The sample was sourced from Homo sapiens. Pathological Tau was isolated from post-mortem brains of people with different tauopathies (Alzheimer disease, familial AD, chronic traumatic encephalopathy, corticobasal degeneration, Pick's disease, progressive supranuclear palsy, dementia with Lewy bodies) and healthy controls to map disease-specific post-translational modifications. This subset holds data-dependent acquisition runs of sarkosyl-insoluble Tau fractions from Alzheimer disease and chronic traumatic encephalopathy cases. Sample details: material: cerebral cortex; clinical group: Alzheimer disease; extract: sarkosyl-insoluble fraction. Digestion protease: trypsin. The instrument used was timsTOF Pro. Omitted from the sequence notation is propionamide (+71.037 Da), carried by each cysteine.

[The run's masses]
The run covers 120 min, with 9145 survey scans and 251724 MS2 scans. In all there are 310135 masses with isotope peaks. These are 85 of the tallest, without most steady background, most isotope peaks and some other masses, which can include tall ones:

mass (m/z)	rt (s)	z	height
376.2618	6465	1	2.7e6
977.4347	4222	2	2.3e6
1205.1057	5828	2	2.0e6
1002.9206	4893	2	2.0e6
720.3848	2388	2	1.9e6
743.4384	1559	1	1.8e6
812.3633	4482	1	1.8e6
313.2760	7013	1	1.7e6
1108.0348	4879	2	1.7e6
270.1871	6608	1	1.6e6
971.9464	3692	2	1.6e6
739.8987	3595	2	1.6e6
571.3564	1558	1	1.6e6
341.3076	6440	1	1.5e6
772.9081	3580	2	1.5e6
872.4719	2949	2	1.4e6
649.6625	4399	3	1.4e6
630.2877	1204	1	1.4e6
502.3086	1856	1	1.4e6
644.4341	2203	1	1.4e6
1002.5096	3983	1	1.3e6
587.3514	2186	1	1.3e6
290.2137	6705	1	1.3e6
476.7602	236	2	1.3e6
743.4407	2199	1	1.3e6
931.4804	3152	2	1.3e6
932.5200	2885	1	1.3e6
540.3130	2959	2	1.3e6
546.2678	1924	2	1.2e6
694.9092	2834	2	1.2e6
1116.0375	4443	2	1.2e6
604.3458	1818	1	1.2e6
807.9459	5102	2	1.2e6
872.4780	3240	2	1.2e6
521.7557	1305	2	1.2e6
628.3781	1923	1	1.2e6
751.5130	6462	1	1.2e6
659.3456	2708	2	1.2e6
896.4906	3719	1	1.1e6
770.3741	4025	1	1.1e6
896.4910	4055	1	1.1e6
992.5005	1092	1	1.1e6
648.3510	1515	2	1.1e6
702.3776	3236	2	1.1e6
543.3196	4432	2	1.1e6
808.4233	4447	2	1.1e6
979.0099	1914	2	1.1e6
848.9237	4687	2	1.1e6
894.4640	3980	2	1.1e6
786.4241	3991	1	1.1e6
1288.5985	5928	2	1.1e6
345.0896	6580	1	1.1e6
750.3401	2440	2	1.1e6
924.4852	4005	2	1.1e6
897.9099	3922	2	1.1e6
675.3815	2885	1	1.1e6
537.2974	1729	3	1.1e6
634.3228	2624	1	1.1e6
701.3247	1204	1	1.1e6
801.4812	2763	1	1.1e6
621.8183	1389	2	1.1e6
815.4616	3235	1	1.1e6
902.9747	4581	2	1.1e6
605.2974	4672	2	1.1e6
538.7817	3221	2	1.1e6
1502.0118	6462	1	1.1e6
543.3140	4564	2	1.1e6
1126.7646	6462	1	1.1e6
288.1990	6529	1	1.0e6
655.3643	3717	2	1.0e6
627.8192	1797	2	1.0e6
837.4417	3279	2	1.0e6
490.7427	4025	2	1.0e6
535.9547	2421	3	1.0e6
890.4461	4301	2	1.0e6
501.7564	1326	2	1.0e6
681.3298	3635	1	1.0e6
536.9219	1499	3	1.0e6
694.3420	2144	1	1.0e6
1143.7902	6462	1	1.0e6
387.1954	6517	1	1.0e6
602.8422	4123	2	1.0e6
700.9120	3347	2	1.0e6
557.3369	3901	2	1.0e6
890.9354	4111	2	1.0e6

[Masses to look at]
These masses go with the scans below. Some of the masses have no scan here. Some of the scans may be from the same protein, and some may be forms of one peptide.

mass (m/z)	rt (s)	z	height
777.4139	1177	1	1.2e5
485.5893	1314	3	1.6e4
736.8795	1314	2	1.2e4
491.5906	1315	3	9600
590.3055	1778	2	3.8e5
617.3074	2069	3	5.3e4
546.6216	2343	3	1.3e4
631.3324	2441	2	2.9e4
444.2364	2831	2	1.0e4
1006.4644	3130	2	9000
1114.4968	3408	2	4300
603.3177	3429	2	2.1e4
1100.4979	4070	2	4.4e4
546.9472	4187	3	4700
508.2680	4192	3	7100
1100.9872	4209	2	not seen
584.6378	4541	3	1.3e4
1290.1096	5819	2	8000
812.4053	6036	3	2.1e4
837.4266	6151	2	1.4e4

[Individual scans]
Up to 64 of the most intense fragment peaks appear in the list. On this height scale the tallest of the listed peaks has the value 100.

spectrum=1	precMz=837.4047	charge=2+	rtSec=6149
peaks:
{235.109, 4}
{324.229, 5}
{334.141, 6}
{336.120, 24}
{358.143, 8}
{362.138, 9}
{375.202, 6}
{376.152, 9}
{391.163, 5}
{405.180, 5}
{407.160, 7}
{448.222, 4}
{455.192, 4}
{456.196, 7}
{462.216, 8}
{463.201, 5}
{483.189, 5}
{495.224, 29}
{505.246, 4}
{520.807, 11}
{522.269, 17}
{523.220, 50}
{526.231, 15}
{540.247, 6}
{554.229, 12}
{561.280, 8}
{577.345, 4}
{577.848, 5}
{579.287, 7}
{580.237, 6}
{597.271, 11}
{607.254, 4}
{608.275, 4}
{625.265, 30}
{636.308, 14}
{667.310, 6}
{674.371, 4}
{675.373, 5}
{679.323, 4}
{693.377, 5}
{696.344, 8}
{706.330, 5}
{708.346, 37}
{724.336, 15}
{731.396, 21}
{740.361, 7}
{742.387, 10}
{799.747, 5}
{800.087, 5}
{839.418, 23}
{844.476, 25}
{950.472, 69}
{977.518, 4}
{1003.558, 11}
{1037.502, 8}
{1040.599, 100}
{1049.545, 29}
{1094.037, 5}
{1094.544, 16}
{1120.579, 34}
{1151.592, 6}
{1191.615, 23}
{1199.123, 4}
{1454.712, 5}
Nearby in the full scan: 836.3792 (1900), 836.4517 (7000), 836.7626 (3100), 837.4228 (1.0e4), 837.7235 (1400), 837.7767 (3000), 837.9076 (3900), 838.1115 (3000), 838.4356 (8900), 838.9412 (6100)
Putative IDs: {"GYDFAAVLEWFAER": 0.99}
From: EH domain-containing protein 3 (EHD3, Q9NZN3) (or a close relative)
Peak annotations: {"334.141": "internal-DFA", "336.120": "b3", "375.202": "y3", "405.180": "internal-DFAA", "455.192": "a4", "463.201": "internal-EWF", "483.189": "b4", "505.246": "y4-NH3", "522.269": "y4", "526.231": "a5", "554.229": "b5", "597.271": "a6", "607.254": "b6-H2O", "625.265": "b6", "706.330": "b7-H2O", "708.346": "y5", "724.336": "b7", "950.472": "y7", "1049.545": "y8", "1120.579": "y9", "1191.615": "y10"}

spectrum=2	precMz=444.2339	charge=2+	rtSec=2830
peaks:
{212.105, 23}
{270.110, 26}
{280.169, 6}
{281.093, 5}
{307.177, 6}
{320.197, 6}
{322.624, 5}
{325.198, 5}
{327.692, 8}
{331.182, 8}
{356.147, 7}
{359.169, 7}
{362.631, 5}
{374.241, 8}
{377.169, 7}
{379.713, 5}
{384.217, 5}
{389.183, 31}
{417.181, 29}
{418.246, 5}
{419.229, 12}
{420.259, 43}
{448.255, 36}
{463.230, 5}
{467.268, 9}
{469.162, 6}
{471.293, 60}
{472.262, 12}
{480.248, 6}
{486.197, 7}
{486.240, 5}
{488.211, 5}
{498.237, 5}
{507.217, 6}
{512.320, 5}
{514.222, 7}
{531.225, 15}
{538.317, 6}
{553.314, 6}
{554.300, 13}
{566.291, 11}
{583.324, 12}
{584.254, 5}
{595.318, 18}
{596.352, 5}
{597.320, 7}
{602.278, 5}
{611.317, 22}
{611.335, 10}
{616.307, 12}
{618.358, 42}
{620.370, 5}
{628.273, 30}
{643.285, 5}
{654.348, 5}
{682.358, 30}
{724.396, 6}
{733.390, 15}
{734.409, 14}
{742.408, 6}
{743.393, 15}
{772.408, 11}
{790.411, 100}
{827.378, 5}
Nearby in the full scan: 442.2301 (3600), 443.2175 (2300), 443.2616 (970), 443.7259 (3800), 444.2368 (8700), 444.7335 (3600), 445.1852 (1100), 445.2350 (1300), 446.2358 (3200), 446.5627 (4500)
Putative IDs: {"PGDFPNLK": 0.99}
From: EH domain-containing protein 3 (EHD3, Q9NZN3)
Peak annotations: {"270.110": "b3", "374.241": "y3", "389.183": "a4", "417.181": "b4", "471.293": "y4", "618.358": "y5", "628.273": "b6", "733.390": "y6", "772.408": "y7-H2O", "790.411": "y7"}

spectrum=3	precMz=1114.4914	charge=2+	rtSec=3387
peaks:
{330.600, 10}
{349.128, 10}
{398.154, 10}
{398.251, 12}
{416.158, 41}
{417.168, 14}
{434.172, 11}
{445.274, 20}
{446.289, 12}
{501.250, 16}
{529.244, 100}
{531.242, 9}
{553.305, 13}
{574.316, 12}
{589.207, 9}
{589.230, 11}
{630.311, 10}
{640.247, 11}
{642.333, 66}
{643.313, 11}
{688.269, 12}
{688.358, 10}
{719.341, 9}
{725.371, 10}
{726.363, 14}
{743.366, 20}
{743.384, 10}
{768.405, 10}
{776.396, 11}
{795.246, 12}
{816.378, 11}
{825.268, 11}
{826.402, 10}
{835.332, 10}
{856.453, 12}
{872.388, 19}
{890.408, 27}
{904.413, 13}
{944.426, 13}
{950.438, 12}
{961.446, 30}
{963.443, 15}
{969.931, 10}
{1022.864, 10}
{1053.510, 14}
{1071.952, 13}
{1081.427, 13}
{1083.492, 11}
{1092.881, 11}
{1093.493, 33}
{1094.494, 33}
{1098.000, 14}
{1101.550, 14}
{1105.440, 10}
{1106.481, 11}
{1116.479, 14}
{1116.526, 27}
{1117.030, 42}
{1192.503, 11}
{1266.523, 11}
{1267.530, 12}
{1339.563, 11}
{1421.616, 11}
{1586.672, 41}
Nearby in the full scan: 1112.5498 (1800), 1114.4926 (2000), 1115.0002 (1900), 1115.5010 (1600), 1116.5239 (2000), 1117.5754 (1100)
Putative IDs: {"(fo)-GMSQLITMACGSCSNENALK": 0.25, "GMS(fo)QLITMACGSCSNENALK": 0.10}
From: 4-aminobutyrate aminotransferase, mitochondrial (ABAT, P80404), if the peptide is right
Peak annotations for the leading candidate: {"445.274": "y4", "574.316": "y5", "688.358": "y6", "872.388": "b8-H2O", "890.408": "b8", "944.426": "b9-NH3", "961.446": "b9", "1093.493": "y10", "1094.494": "y10+i", "1192.503": "b11", "1267.530": "y11"}

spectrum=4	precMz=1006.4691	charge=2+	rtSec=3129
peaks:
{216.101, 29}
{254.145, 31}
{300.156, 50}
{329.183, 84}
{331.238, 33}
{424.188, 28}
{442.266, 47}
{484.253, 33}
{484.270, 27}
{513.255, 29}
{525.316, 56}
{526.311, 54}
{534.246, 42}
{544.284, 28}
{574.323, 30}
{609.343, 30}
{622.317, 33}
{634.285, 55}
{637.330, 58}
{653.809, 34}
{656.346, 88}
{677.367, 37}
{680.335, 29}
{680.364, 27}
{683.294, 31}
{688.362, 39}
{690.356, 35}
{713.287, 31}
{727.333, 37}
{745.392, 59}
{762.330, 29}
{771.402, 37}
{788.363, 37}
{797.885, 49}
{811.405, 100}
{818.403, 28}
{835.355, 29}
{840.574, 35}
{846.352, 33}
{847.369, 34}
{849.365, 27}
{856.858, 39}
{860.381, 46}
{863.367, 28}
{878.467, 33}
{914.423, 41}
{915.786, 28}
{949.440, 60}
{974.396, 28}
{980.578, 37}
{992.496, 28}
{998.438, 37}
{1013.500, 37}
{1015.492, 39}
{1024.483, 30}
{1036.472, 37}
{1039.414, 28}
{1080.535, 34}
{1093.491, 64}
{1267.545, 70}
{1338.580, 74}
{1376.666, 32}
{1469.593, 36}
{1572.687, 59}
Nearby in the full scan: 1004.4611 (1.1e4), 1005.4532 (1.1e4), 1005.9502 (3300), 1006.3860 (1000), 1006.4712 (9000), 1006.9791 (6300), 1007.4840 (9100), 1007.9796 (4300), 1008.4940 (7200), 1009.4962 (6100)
Putative IDs: {"SQLITMACGSCSNENALK": 0.99}
From: 4-aminobutyrate aminotransferase, mitochondrial (ABAT, P80404)
Peak annotations: {"216.101": "b2", "329.183": "b3", "331.238": "y3", "442.266": "b4", "574.323": "y5", "634.285": "y11^2", "656.346": "b6-H2O", "688.362": "y6", "745.392": "b7", "949.440": "y8", "1036.472": "y9", "1093.491": "y10", "1267.545": "y11", "1338.580": "y12"}

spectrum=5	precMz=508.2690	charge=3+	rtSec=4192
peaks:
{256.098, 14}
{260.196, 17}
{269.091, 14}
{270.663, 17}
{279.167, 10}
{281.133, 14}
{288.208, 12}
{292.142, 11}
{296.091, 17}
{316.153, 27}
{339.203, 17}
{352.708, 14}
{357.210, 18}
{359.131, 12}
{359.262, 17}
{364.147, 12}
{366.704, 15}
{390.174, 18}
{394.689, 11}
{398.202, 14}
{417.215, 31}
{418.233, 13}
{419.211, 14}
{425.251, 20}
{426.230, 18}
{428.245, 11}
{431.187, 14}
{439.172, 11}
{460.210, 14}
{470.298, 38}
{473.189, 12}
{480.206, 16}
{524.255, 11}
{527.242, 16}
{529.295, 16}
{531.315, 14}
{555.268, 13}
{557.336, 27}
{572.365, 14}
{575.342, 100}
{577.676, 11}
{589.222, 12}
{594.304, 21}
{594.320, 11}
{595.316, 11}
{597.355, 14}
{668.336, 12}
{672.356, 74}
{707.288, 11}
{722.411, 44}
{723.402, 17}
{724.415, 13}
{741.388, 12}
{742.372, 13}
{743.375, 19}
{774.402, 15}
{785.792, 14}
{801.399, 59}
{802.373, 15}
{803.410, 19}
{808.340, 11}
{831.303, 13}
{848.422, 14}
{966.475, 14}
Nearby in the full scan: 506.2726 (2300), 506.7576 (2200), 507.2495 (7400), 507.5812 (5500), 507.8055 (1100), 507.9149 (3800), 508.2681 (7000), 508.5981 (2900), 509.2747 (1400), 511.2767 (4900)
Putative IDs: {"KLDISDEFSEVIK": 0.99}
From: EH domain-containing protein 3 (EHD3, Q9NZN3) (or a close relative)
Peak annotations: {"260.196": "y2", "279.167": "b5^2", "339.203": "b3-H2O", "352.708": "y6-H2O^2", "357.210": "b3", "359.262": "y3", "364.147": "internal-EFS", "426.230": "y7^2", "470.298": "b4", "557.336": "b5", "575.342": "y5", "672.356": "b6", "722.411": "y6", "801.399": "b7", "966.475": "y8"}

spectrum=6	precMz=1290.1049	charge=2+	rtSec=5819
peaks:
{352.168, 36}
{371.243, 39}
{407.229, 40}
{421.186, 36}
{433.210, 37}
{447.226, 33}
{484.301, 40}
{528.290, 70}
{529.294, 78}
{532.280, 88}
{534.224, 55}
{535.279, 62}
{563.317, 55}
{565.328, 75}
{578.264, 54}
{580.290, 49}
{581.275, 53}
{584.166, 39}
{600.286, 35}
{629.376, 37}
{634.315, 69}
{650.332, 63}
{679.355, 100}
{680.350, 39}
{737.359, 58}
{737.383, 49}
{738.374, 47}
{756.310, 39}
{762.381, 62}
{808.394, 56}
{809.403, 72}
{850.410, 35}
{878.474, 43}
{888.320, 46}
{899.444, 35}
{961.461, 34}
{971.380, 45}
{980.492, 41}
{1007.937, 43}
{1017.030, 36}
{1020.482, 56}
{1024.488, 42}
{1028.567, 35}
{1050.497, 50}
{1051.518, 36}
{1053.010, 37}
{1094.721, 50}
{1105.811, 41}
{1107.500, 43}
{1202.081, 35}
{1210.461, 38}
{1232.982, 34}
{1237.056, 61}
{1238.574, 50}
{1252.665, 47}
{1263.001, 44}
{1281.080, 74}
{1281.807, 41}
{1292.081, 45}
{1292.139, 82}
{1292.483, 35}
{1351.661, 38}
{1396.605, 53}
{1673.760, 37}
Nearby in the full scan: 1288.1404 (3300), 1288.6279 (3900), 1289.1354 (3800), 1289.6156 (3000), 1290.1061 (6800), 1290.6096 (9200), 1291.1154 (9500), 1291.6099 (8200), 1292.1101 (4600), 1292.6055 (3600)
Putative IDs: {"(pyro)-QLNIIQNAEAVHFFCNYEESR": 0.60}
From: 4-aminobutyrate aminotransferase, mitochondrial (ABAT, P80404), if the peptide is right
Peak annotations: {"565.328": "b5", "878.474": "b8", "971.380": "y7", "1007.937": "y16^2", "1281.080": "parent-H2O^2"}

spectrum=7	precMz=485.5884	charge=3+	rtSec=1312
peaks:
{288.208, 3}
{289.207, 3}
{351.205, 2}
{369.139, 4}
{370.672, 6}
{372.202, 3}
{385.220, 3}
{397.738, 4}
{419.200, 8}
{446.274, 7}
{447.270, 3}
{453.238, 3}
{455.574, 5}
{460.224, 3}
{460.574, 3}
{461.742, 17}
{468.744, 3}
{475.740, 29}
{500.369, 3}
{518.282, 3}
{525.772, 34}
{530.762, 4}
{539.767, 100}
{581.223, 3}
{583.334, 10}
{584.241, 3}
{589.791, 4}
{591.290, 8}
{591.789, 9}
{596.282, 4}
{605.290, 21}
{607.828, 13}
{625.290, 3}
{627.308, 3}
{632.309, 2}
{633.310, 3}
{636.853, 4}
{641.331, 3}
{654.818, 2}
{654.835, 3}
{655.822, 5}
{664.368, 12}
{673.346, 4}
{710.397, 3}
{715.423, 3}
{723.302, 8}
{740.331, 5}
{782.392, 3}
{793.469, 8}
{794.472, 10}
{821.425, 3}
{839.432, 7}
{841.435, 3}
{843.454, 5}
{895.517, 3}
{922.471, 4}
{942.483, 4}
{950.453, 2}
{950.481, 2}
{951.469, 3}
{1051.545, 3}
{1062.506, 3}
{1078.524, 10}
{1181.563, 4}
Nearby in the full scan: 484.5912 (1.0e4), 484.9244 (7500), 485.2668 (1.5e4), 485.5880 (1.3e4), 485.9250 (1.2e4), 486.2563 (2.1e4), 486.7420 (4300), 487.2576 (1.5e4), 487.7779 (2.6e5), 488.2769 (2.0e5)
Putative IDs: {"QEES(-h2o)QRPIQMVK": 0.30, "QE(-h2o)ESQRPIQMVK": 0.30, "QEE(-h2o)SQRPIQMVK": 0.30}
From: EH domain-containing protein 3 (EHD3, Q9NZN3)
Peak annotations for the leading candidate: {"369.139": "b3-H2O", "370.672": "b6^2", "419.200": "b7^2", "475.740": "b8^2", "530.762": "b9-H2O^2", "539.767": "b9^2", "584.241": "b5", "596.282": "b10-H2O^2", "605.290": "b10^2", "654.818": "b11^2", "654.835": "y11-H2O^2", "715.423": "y6", "723.302": "b6-NH3", "740.331": "b6", "922.471": "a8", "950.481": "b8", "1078.524": "b9"}

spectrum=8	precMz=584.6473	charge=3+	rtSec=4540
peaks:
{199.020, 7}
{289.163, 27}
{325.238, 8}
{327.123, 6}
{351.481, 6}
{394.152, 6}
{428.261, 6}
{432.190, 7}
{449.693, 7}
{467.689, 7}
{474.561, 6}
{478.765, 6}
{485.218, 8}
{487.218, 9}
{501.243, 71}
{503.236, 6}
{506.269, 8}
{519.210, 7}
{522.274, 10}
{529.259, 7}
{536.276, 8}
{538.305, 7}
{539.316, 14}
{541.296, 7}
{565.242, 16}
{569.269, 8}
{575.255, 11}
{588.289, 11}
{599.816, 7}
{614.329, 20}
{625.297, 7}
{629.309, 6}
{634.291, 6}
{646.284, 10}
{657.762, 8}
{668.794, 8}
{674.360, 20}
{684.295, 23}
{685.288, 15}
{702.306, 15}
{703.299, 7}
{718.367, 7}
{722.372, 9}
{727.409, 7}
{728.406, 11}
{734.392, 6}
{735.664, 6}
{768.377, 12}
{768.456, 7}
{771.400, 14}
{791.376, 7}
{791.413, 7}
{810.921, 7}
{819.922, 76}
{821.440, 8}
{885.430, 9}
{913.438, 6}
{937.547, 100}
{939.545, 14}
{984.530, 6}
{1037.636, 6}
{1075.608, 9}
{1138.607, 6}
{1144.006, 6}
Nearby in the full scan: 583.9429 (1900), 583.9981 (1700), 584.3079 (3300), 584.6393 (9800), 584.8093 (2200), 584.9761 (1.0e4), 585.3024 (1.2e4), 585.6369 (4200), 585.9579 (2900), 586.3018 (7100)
Putative IDs: {"IGSFWSHPLLIPDNR": 0.99}
From: EH domain-containing protein 3 (EHD3, Q9NZN3) (or a close relative)
Peak annotations: {"289.163": "y2", "501.243": "y4", "614.329": "y5", "674.360": "y11^2", "727.409": "y6", "791.413": "y13^2", "810.921": "y14-H2O^2", "819.922": "y14^2", "937.547": "y8", "1138.607": "b10"}

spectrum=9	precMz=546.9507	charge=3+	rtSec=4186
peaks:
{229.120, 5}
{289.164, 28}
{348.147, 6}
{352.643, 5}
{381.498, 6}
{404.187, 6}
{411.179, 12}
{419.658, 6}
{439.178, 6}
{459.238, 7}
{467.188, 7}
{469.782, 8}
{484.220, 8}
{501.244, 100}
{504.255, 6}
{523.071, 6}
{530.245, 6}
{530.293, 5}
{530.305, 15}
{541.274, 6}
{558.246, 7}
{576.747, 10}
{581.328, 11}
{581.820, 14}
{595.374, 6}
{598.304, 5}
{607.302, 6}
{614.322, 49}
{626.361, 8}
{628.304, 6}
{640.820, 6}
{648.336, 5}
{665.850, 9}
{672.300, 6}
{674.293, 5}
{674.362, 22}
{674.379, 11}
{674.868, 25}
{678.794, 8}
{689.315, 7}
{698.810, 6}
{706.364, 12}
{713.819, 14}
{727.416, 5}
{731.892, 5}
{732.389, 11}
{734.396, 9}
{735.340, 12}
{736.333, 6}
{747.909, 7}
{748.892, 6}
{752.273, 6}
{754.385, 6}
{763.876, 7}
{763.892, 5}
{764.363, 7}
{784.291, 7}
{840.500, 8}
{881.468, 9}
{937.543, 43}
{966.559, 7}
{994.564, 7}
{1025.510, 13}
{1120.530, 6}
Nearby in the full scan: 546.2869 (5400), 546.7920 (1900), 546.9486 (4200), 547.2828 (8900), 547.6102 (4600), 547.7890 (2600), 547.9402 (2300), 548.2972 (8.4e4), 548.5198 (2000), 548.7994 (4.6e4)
Relative to scan 8, the neutral mass is about 113.09 Da lighter. The peaks in common include that scan's y2, y4, y5, y6, y8 and y11^2. Shifted by that mass: scan 8's b10 to 1025.510 (b9 here).
Putative IDs: {"GSFWSHPLLIPDNR": 0.99}
From: EH domain-containing protein 3 (EHD3, Q9NZN3) (or a close relative)
Peak annotations: {"289.164": "y2", "404.187": "y3", "411.179": "internal-WSH", "484.220": "y4-NH3", "501.244": "y4", "504.255": "b9-H2O^2", "541.274": "parent-NH3^3", "558.246": "internal-FWSH", "581.328": "y10^2", "614.322": "y5", "665.850": "y11-NH3^2", "674.362": "y11^2", "674.868": "y11^2+i", "727.416": "y6", "747.909": "y12^2", "840.500": "y7", "937.543": "y8", "1025.510": "b9"}

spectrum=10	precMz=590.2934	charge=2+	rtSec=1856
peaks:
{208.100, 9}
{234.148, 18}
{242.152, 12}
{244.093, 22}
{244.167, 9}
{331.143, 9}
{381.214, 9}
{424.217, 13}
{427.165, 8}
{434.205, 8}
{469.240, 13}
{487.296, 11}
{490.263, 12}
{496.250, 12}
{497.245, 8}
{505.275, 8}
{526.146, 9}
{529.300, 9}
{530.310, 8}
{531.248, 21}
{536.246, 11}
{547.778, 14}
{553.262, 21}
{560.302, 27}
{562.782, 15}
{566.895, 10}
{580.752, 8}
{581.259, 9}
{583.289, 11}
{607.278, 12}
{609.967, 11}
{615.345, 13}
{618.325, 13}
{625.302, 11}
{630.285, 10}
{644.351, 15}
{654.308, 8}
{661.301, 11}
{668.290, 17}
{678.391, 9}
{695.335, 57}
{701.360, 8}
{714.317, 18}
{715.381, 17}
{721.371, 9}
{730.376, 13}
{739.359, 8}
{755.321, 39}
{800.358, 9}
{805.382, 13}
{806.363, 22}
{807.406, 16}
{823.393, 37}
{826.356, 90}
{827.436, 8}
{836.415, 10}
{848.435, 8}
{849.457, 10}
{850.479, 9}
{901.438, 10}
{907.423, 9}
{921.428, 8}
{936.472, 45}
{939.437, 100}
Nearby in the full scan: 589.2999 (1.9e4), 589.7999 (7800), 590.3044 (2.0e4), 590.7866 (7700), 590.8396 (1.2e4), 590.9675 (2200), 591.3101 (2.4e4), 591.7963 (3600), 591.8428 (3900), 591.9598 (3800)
Putative IDs: {"DQLQAQDFSK": 0.99}
From: EH domain-containing protein 3 (EHD3, Q9NZN3)
Peak annotations: {"234.148": "y2", "244.093": "b2", "381.214": "y3", "496.250": "y4", "607.278": "y5-NH3", "695.335": "y6", "805.382": "y7-H2O", "806.363": "y7-NH3", "823.393": "y7", "936.472": "y8"}

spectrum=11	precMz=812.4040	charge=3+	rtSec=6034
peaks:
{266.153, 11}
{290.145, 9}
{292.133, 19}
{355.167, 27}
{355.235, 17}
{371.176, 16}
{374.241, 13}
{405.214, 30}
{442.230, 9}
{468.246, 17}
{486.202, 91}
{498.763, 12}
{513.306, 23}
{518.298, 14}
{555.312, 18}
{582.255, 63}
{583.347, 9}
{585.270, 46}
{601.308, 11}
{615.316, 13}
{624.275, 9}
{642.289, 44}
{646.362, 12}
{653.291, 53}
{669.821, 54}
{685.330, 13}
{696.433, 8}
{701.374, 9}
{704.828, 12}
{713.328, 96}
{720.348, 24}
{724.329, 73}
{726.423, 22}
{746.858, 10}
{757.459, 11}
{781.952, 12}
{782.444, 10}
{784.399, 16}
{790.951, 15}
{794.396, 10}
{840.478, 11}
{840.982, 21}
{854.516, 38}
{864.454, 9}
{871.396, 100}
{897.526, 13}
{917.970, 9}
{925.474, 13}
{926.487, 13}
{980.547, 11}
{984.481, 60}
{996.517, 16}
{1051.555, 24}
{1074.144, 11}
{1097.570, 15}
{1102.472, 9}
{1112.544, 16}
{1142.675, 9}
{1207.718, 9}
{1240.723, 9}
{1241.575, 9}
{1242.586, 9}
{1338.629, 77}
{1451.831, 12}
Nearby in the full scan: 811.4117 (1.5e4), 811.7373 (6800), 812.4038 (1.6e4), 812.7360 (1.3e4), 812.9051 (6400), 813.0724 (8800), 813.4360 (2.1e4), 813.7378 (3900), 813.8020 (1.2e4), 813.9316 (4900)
Putative IDs: {"KNPVCHFVTPLDGSVDVDEHR": 0.60}
From: MLX-interacting protein (MLXIP, Q9HAP2), if the peptide is right
Peak annotations: {"498.763": "b8^2", "669.821": "y12^2", "720.348": "y13^2", "996.517": "b8", "1097.570": "b9", "1241.575": "y11", "1242.586": "y11+i", "1338.629": "y12"}

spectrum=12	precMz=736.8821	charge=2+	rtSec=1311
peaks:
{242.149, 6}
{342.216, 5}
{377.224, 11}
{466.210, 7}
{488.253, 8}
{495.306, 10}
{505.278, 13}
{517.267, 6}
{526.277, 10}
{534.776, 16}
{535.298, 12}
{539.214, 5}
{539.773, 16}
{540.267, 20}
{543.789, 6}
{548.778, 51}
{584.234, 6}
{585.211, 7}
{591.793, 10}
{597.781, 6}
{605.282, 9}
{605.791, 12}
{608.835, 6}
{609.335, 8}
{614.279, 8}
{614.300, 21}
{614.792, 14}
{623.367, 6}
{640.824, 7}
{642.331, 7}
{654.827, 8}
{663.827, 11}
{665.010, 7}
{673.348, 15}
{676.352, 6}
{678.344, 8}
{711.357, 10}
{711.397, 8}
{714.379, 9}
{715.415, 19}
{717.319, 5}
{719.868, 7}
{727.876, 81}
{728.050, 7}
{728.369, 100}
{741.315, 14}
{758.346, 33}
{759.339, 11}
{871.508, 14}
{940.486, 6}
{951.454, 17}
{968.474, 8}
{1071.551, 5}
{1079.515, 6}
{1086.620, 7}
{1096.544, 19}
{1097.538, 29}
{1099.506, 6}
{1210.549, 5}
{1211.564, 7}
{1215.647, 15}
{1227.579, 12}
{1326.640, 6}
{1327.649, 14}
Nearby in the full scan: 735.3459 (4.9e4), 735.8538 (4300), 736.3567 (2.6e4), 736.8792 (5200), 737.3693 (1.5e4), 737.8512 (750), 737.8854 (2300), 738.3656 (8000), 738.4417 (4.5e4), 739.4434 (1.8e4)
Putative IDs: {"QEESQRPIQMVK": 0.99}
From: EH domain-containing protein 3 (EHD3, Q9NZN3)
Peak annotations: {"242.149": "internal-IQ", "377.224": "y3", "488.253": "y4-NH3", "495.306": "internal-QRPI", "505.278": "y4", "535.298": "y9-NH3^2", "539.773": "b9-H2O^2", "540.267": "b9-NH3^2", "548.778": "b9^2", "584.234": "b5-H2O", "585.211": "b5-NH3", "605.282": "b10-H2O^2", "605.791": "b10-NH3^2", "614.300": "b10^2", "654.827": "b11-H2O^2", "663.827": "b11^2", "715.415": "y6", "727.876": "parent-H2O^2", "728.369": "parent-NH3^2", "741.315": "b6-NH3", "758.346": "b6", "871.508": "y7", "940.486": "a8", "951.454": "b8-NH3", "968.474": "b8", "1079.515": "b9-NH3", "1086.620": "y9", "1096.544": "b9", "1210.549": "b10-NH3", "1215.647": "y10", "1227.579": "b10", "1326.640": "b11", "1327.649": "y11-NH3"}

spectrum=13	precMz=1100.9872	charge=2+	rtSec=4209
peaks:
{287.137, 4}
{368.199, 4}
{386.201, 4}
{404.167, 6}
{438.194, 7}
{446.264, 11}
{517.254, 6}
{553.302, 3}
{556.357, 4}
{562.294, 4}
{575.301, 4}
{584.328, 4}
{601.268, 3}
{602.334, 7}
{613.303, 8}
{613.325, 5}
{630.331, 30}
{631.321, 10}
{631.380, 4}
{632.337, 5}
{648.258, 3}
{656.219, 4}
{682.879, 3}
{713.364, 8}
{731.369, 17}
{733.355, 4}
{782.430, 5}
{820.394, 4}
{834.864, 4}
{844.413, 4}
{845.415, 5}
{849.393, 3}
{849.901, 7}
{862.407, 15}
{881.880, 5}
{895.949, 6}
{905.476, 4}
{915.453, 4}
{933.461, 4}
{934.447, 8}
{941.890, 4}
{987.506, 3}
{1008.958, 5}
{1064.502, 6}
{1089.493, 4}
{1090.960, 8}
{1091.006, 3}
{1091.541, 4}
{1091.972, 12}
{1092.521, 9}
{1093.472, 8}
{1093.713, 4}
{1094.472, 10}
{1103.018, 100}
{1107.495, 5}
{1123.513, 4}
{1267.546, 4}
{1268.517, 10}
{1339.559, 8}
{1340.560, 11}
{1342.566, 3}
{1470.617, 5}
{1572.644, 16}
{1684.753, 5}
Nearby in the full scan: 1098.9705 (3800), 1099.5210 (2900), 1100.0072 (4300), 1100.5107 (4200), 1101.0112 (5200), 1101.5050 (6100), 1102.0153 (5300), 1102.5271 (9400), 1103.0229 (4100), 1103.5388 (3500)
Putative IDs: {"GMSQLITMACGSCSNEN(deam)ALK": 0.55}
From: 4-aminobutyrate aminotransferase, mitochondrial (ABAT, P80404), if the peptide is right
Peak annotations: {"404.167": "b4", "446.264": "y4", "517.254": "b5", "575.301": "y5", "602.334": "a6", "613.303": "b6-NH3", "630.331": "b6", "713.364": "b7-H2O", "731.369": "b7", "844.413": "b8-H2O", "862.407": "b8", "915.453": "b9-H2O", "933.461": "b9", "1089.493": "b10-H2O", "1091.972": "parent-H2O^2", "1094.472": "y10", "1107.495": "b10", "1268.517": "y11", "1339.559": "y12", "1340.560": "y12+i", "1470.617": "y13", "1684.753": "y15"}

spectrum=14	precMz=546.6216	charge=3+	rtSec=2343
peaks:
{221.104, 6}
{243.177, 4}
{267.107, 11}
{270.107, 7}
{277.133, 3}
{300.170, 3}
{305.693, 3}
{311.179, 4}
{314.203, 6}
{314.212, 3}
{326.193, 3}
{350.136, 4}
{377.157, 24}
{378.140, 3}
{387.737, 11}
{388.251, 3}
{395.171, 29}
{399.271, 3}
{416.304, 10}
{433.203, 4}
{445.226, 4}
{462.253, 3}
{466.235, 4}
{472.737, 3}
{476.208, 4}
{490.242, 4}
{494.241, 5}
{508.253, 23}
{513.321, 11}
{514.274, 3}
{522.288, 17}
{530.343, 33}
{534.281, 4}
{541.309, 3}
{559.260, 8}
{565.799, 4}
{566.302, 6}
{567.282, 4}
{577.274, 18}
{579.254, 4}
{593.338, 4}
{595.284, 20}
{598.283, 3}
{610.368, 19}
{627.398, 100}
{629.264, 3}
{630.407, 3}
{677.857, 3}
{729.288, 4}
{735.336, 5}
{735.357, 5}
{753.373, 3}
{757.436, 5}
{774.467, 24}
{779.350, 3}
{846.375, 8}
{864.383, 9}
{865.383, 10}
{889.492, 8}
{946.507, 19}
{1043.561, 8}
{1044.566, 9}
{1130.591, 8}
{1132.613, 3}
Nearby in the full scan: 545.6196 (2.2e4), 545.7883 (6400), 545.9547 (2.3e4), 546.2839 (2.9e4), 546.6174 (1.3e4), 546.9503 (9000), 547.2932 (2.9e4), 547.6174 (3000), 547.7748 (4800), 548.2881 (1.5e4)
Putative IDs: {"EHQISPGDFPNLKR": 0.99}
From: EH domain-containing protein 3 (EHD3, Q9NZN3)
Peak annotations: {"267.107": "b2", "270.107": "internal-PGD", "305.693": "y5-NH3^2", "314.203": "y5^2", "377.157": "b3-H2O", "378.140": "b3-NH3", "387.737": "y6^2", "395.171": "b3", "399.271": "y3-NH3", "416.304": "y3", "490.242": "b4-H2O", "508.253": "b4", "513.321": "y4-NH3", "522.288": "y9^2", "530.343": "y4", "565.799": "y10^2", "577.274": "b5-H2O", "595.284": "b5", "610.368": "y5-NH3", "627.398": "y5", "677.857": "y12-NH3^2", "757.436": "y6-NH3", "774.467": "y6", "846.375": "b8-H2O", "864.383": "b8", "889.492": "y7", "946.507": "y8", "1043.561": "y9", "1044.566": "y9+i", "1130.591": "y10"}

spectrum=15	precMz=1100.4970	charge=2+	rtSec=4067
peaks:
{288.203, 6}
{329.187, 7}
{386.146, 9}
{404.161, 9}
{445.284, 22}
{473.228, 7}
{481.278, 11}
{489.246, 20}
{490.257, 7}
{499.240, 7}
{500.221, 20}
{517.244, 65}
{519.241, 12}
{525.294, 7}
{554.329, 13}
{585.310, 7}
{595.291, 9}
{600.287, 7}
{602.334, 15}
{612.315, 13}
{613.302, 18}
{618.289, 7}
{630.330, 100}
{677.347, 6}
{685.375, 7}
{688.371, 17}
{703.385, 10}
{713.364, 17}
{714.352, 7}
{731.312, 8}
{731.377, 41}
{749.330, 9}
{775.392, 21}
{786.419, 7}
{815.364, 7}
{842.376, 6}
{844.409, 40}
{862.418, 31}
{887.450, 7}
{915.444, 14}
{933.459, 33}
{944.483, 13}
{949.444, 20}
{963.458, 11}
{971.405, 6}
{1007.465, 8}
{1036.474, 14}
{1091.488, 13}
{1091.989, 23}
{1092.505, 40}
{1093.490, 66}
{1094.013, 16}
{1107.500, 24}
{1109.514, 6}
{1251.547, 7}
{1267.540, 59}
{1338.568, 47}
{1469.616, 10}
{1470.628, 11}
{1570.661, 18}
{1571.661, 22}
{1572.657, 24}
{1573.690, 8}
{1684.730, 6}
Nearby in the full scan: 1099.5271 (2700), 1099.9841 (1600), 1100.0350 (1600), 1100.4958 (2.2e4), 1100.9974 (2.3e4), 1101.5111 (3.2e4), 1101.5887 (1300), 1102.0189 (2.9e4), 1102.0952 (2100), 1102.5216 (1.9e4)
Against scan 4, the neutral mass is about 188.06 Da heavier. Recurring here: scan 4's y6, y8, y9, y10, y11 and y12. Shifted by that mass: scan 4's b2 to 404.161 (b4 here), b3 to 517.244 (b5 here), b4 to 630.330 (b6 here), b7 to 933.459 (b9 here).
Putative IDs: {"GMSQLITMACGSCSNENALK": 0.99}
From: 4-aminobutyrate aminotransferase, mitochondrial (ABAT, P80404)
Peak annotations: {"386.146": "b4-H2O", "404.161": "b4", "445.284": "y4", "489.246": "a5", "499.240": "b5-H2O", "500.221": "b5-NH3", "517.244": "b5", "602.334": "a6", "612.315": "b6-H2O", "613.302": "b6-NH3", "630.330": "b6", "688.371": "y6", "703.385": "a7", "713.364": "b7-H2O", "714.352": "b7-NH3", "731.377": "b7", "775.392": "y7", "842.376": "y15^2", "844.409": "b8-H2O", "862.418": "b8", "915.444": "b9-H2O", "933.459": "b9", "949.444": "y8", "1036.474": "y9", "1091.488": "parent-H2O^2", "1091.989": "parent-NH3^2", "1093.490": "y10", "1107.500": "b10", "1251.547": "b12", "1267.540": "y11", "1338.568": "y12", "1469.616": "y13", "1470.628": "y13+i", "1570.661": "y14", "1571.661": "y14+i", "1572.657": "y14+2i"}

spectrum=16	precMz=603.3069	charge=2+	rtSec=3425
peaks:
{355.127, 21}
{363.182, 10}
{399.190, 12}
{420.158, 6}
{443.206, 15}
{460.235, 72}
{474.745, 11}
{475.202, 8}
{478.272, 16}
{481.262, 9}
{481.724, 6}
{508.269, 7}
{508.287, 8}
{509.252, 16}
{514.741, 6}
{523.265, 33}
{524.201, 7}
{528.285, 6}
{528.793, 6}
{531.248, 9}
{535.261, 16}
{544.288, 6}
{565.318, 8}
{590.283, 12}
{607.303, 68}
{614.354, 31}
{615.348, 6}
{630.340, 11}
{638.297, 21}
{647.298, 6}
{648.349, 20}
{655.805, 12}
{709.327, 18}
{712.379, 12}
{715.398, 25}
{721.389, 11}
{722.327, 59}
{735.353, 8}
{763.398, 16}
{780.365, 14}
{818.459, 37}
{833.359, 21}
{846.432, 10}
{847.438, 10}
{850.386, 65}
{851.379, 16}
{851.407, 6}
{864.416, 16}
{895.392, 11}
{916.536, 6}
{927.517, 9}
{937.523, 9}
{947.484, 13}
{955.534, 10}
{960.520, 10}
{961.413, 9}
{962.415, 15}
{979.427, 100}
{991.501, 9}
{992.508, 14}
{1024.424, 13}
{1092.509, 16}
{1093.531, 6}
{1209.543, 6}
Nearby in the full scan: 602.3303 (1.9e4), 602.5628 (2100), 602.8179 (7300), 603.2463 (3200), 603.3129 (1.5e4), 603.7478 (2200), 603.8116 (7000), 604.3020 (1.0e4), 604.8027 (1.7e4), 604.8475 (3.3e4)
Putative IDs: {"LIEQDFPGMR": 0.50, "LLEQDFPGMR": 0.50}
From: EH domain-containing protein 3 (EHD3, Q9NZN3) (or a close relative)
Peak annotations for the leading candidate: {"363.182": "y3", "443.206": "y4-NH3", "460.235": "y4", "590.283": "y5-NH3", "607.303": "y5", "722.327": "y6", "833.359": "y7-NH3", "850.386": "y7", "961.413": "y8-H2O", "962.415": "y8-NH3", "979.427": "y8", "1092.509": "y9"}

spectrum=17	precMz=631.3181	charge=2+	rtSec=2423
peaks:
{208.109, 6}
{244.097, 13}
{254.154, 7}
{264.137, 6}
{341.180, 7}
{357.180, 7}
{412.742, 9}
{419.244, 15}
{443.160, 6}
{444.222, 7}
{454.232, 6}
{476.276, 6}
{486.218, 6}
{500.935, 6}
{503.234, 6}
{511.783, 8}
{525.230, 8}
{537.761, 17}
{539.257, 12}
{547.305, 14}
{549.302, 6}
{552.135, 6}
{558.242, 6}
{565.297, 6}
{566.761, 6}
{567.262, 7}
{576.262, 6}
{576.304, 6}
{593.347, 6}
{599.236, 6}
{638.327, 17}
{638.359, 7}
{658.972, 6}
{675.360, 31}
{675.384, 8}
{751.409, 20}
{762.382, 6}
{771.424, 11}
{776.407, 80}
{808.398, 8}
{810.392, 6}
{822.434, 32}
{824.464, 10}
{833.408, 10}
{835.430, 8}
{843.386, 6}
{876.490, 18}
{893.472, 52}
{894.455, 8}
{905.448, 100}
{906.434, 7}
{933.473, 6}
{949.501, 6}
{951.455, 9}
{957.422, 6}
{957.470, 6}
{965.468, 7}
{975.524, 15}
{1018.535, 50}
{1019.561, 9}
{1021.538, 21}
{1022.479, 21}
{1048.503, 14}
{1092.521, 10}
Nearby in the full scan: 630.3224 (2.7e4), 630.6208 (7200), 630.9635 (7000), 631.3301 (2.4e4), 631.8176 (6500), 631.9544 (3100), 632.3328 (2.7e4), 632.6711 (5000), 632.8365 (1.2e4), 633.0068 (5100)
Putative IDs: {"DQIETQQLMR": 0.99}
From: EH domain-containing protein 3 (EHD3, Q9NZN3) (or a close relative)
Peak annotations: {"244.097": "b2", "357.180": "b3", "419.244": "y3", "444.222": "y7-H2O^2", "486.218": "b4", "547.305": "y4", "565.297": "y9-NH3^2", "675.360": "y5", "776.407": "y6", "843.386": "b7", "905.448": "y7", "1018.535": "y8"}

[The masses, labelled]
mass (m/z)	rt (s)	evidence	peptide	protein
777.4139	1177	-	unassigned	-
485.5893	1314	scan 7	QEES(-h2o)QRPIQMVK (site uncertain)	EHD3
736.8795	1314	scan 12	QEESQRPIQMVK	EHD3
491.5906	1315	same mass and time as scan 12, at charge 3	QEESQRPIQMVK	EHD3
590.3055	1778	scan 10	DQLQAQDFSK	EHD3
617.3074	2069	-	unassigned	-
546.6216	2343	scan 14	EHQISPGDFPNLKR	EHD3
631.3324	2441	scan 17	DQIETQQLMR	EHD3 (or a close relative)
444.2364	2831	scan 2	PGDFPNLK	EHD3
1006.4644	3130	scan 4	SQLITMACGSCSNENALK	ABAT
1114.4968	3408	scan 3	(fo)-GMSQLITMACGSCSNENALK (only a guess)	ABAT, if the peptide is right
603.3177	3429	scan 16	LIEQDFPGMR (I or L uncertain)	EHD3 (or a close relative)
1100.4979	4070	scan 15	GMSQLITMACGSCSNENALK	ABAT
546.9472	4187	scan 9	GSFWSHPLLIPDNR	EHD3 (or a close relative)
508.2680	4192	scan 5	KLDISDEFSEVIK	EHD3 (or a close relative)
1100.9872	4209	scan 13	GMSQLITMACGSCSNEN(deam)ALK (uncertain)	ABAT, if the peptide is right
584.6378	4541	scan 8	IGSFWSHPLLIPDNR	EHD3 (or a close relative)
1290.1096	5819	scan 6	(pyro)-QLNIIQNAEAVHFFCNYEESR (uncertain)	ABAT, if the peptide is right
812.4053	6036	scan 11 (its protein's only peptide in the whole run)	KNPVCHFVTPLDGSVDVDEHR (uncertain)	MLXIP, if the peptide is right (rests on one peptide)
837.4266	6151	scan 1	GYDFAAVLEWFAER	EHD3 (or a close relative)

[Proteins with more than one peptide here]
- Scans 1, 2, 5, 7, 8, 9, 10, 12, 14, 16 and 17: 10 peptides of EH domain-containing protein 3 (EHD3, Q9NZN3). These scans cover residues 78-87, 168-181, 193-205, 222-231, 254-268, 345-358, 361-370 and 399-410 of its 535 residues. 6 of the peptides could also come from a close relative.
- Scans 4 and 15: 2 peptides of 4-aminobutyrate aminotransferase, mitochondrial (ABAT, P80404). These scans cover residues 154-173 of its 500 residues. Scans 3, 6 and 13 may belong here too.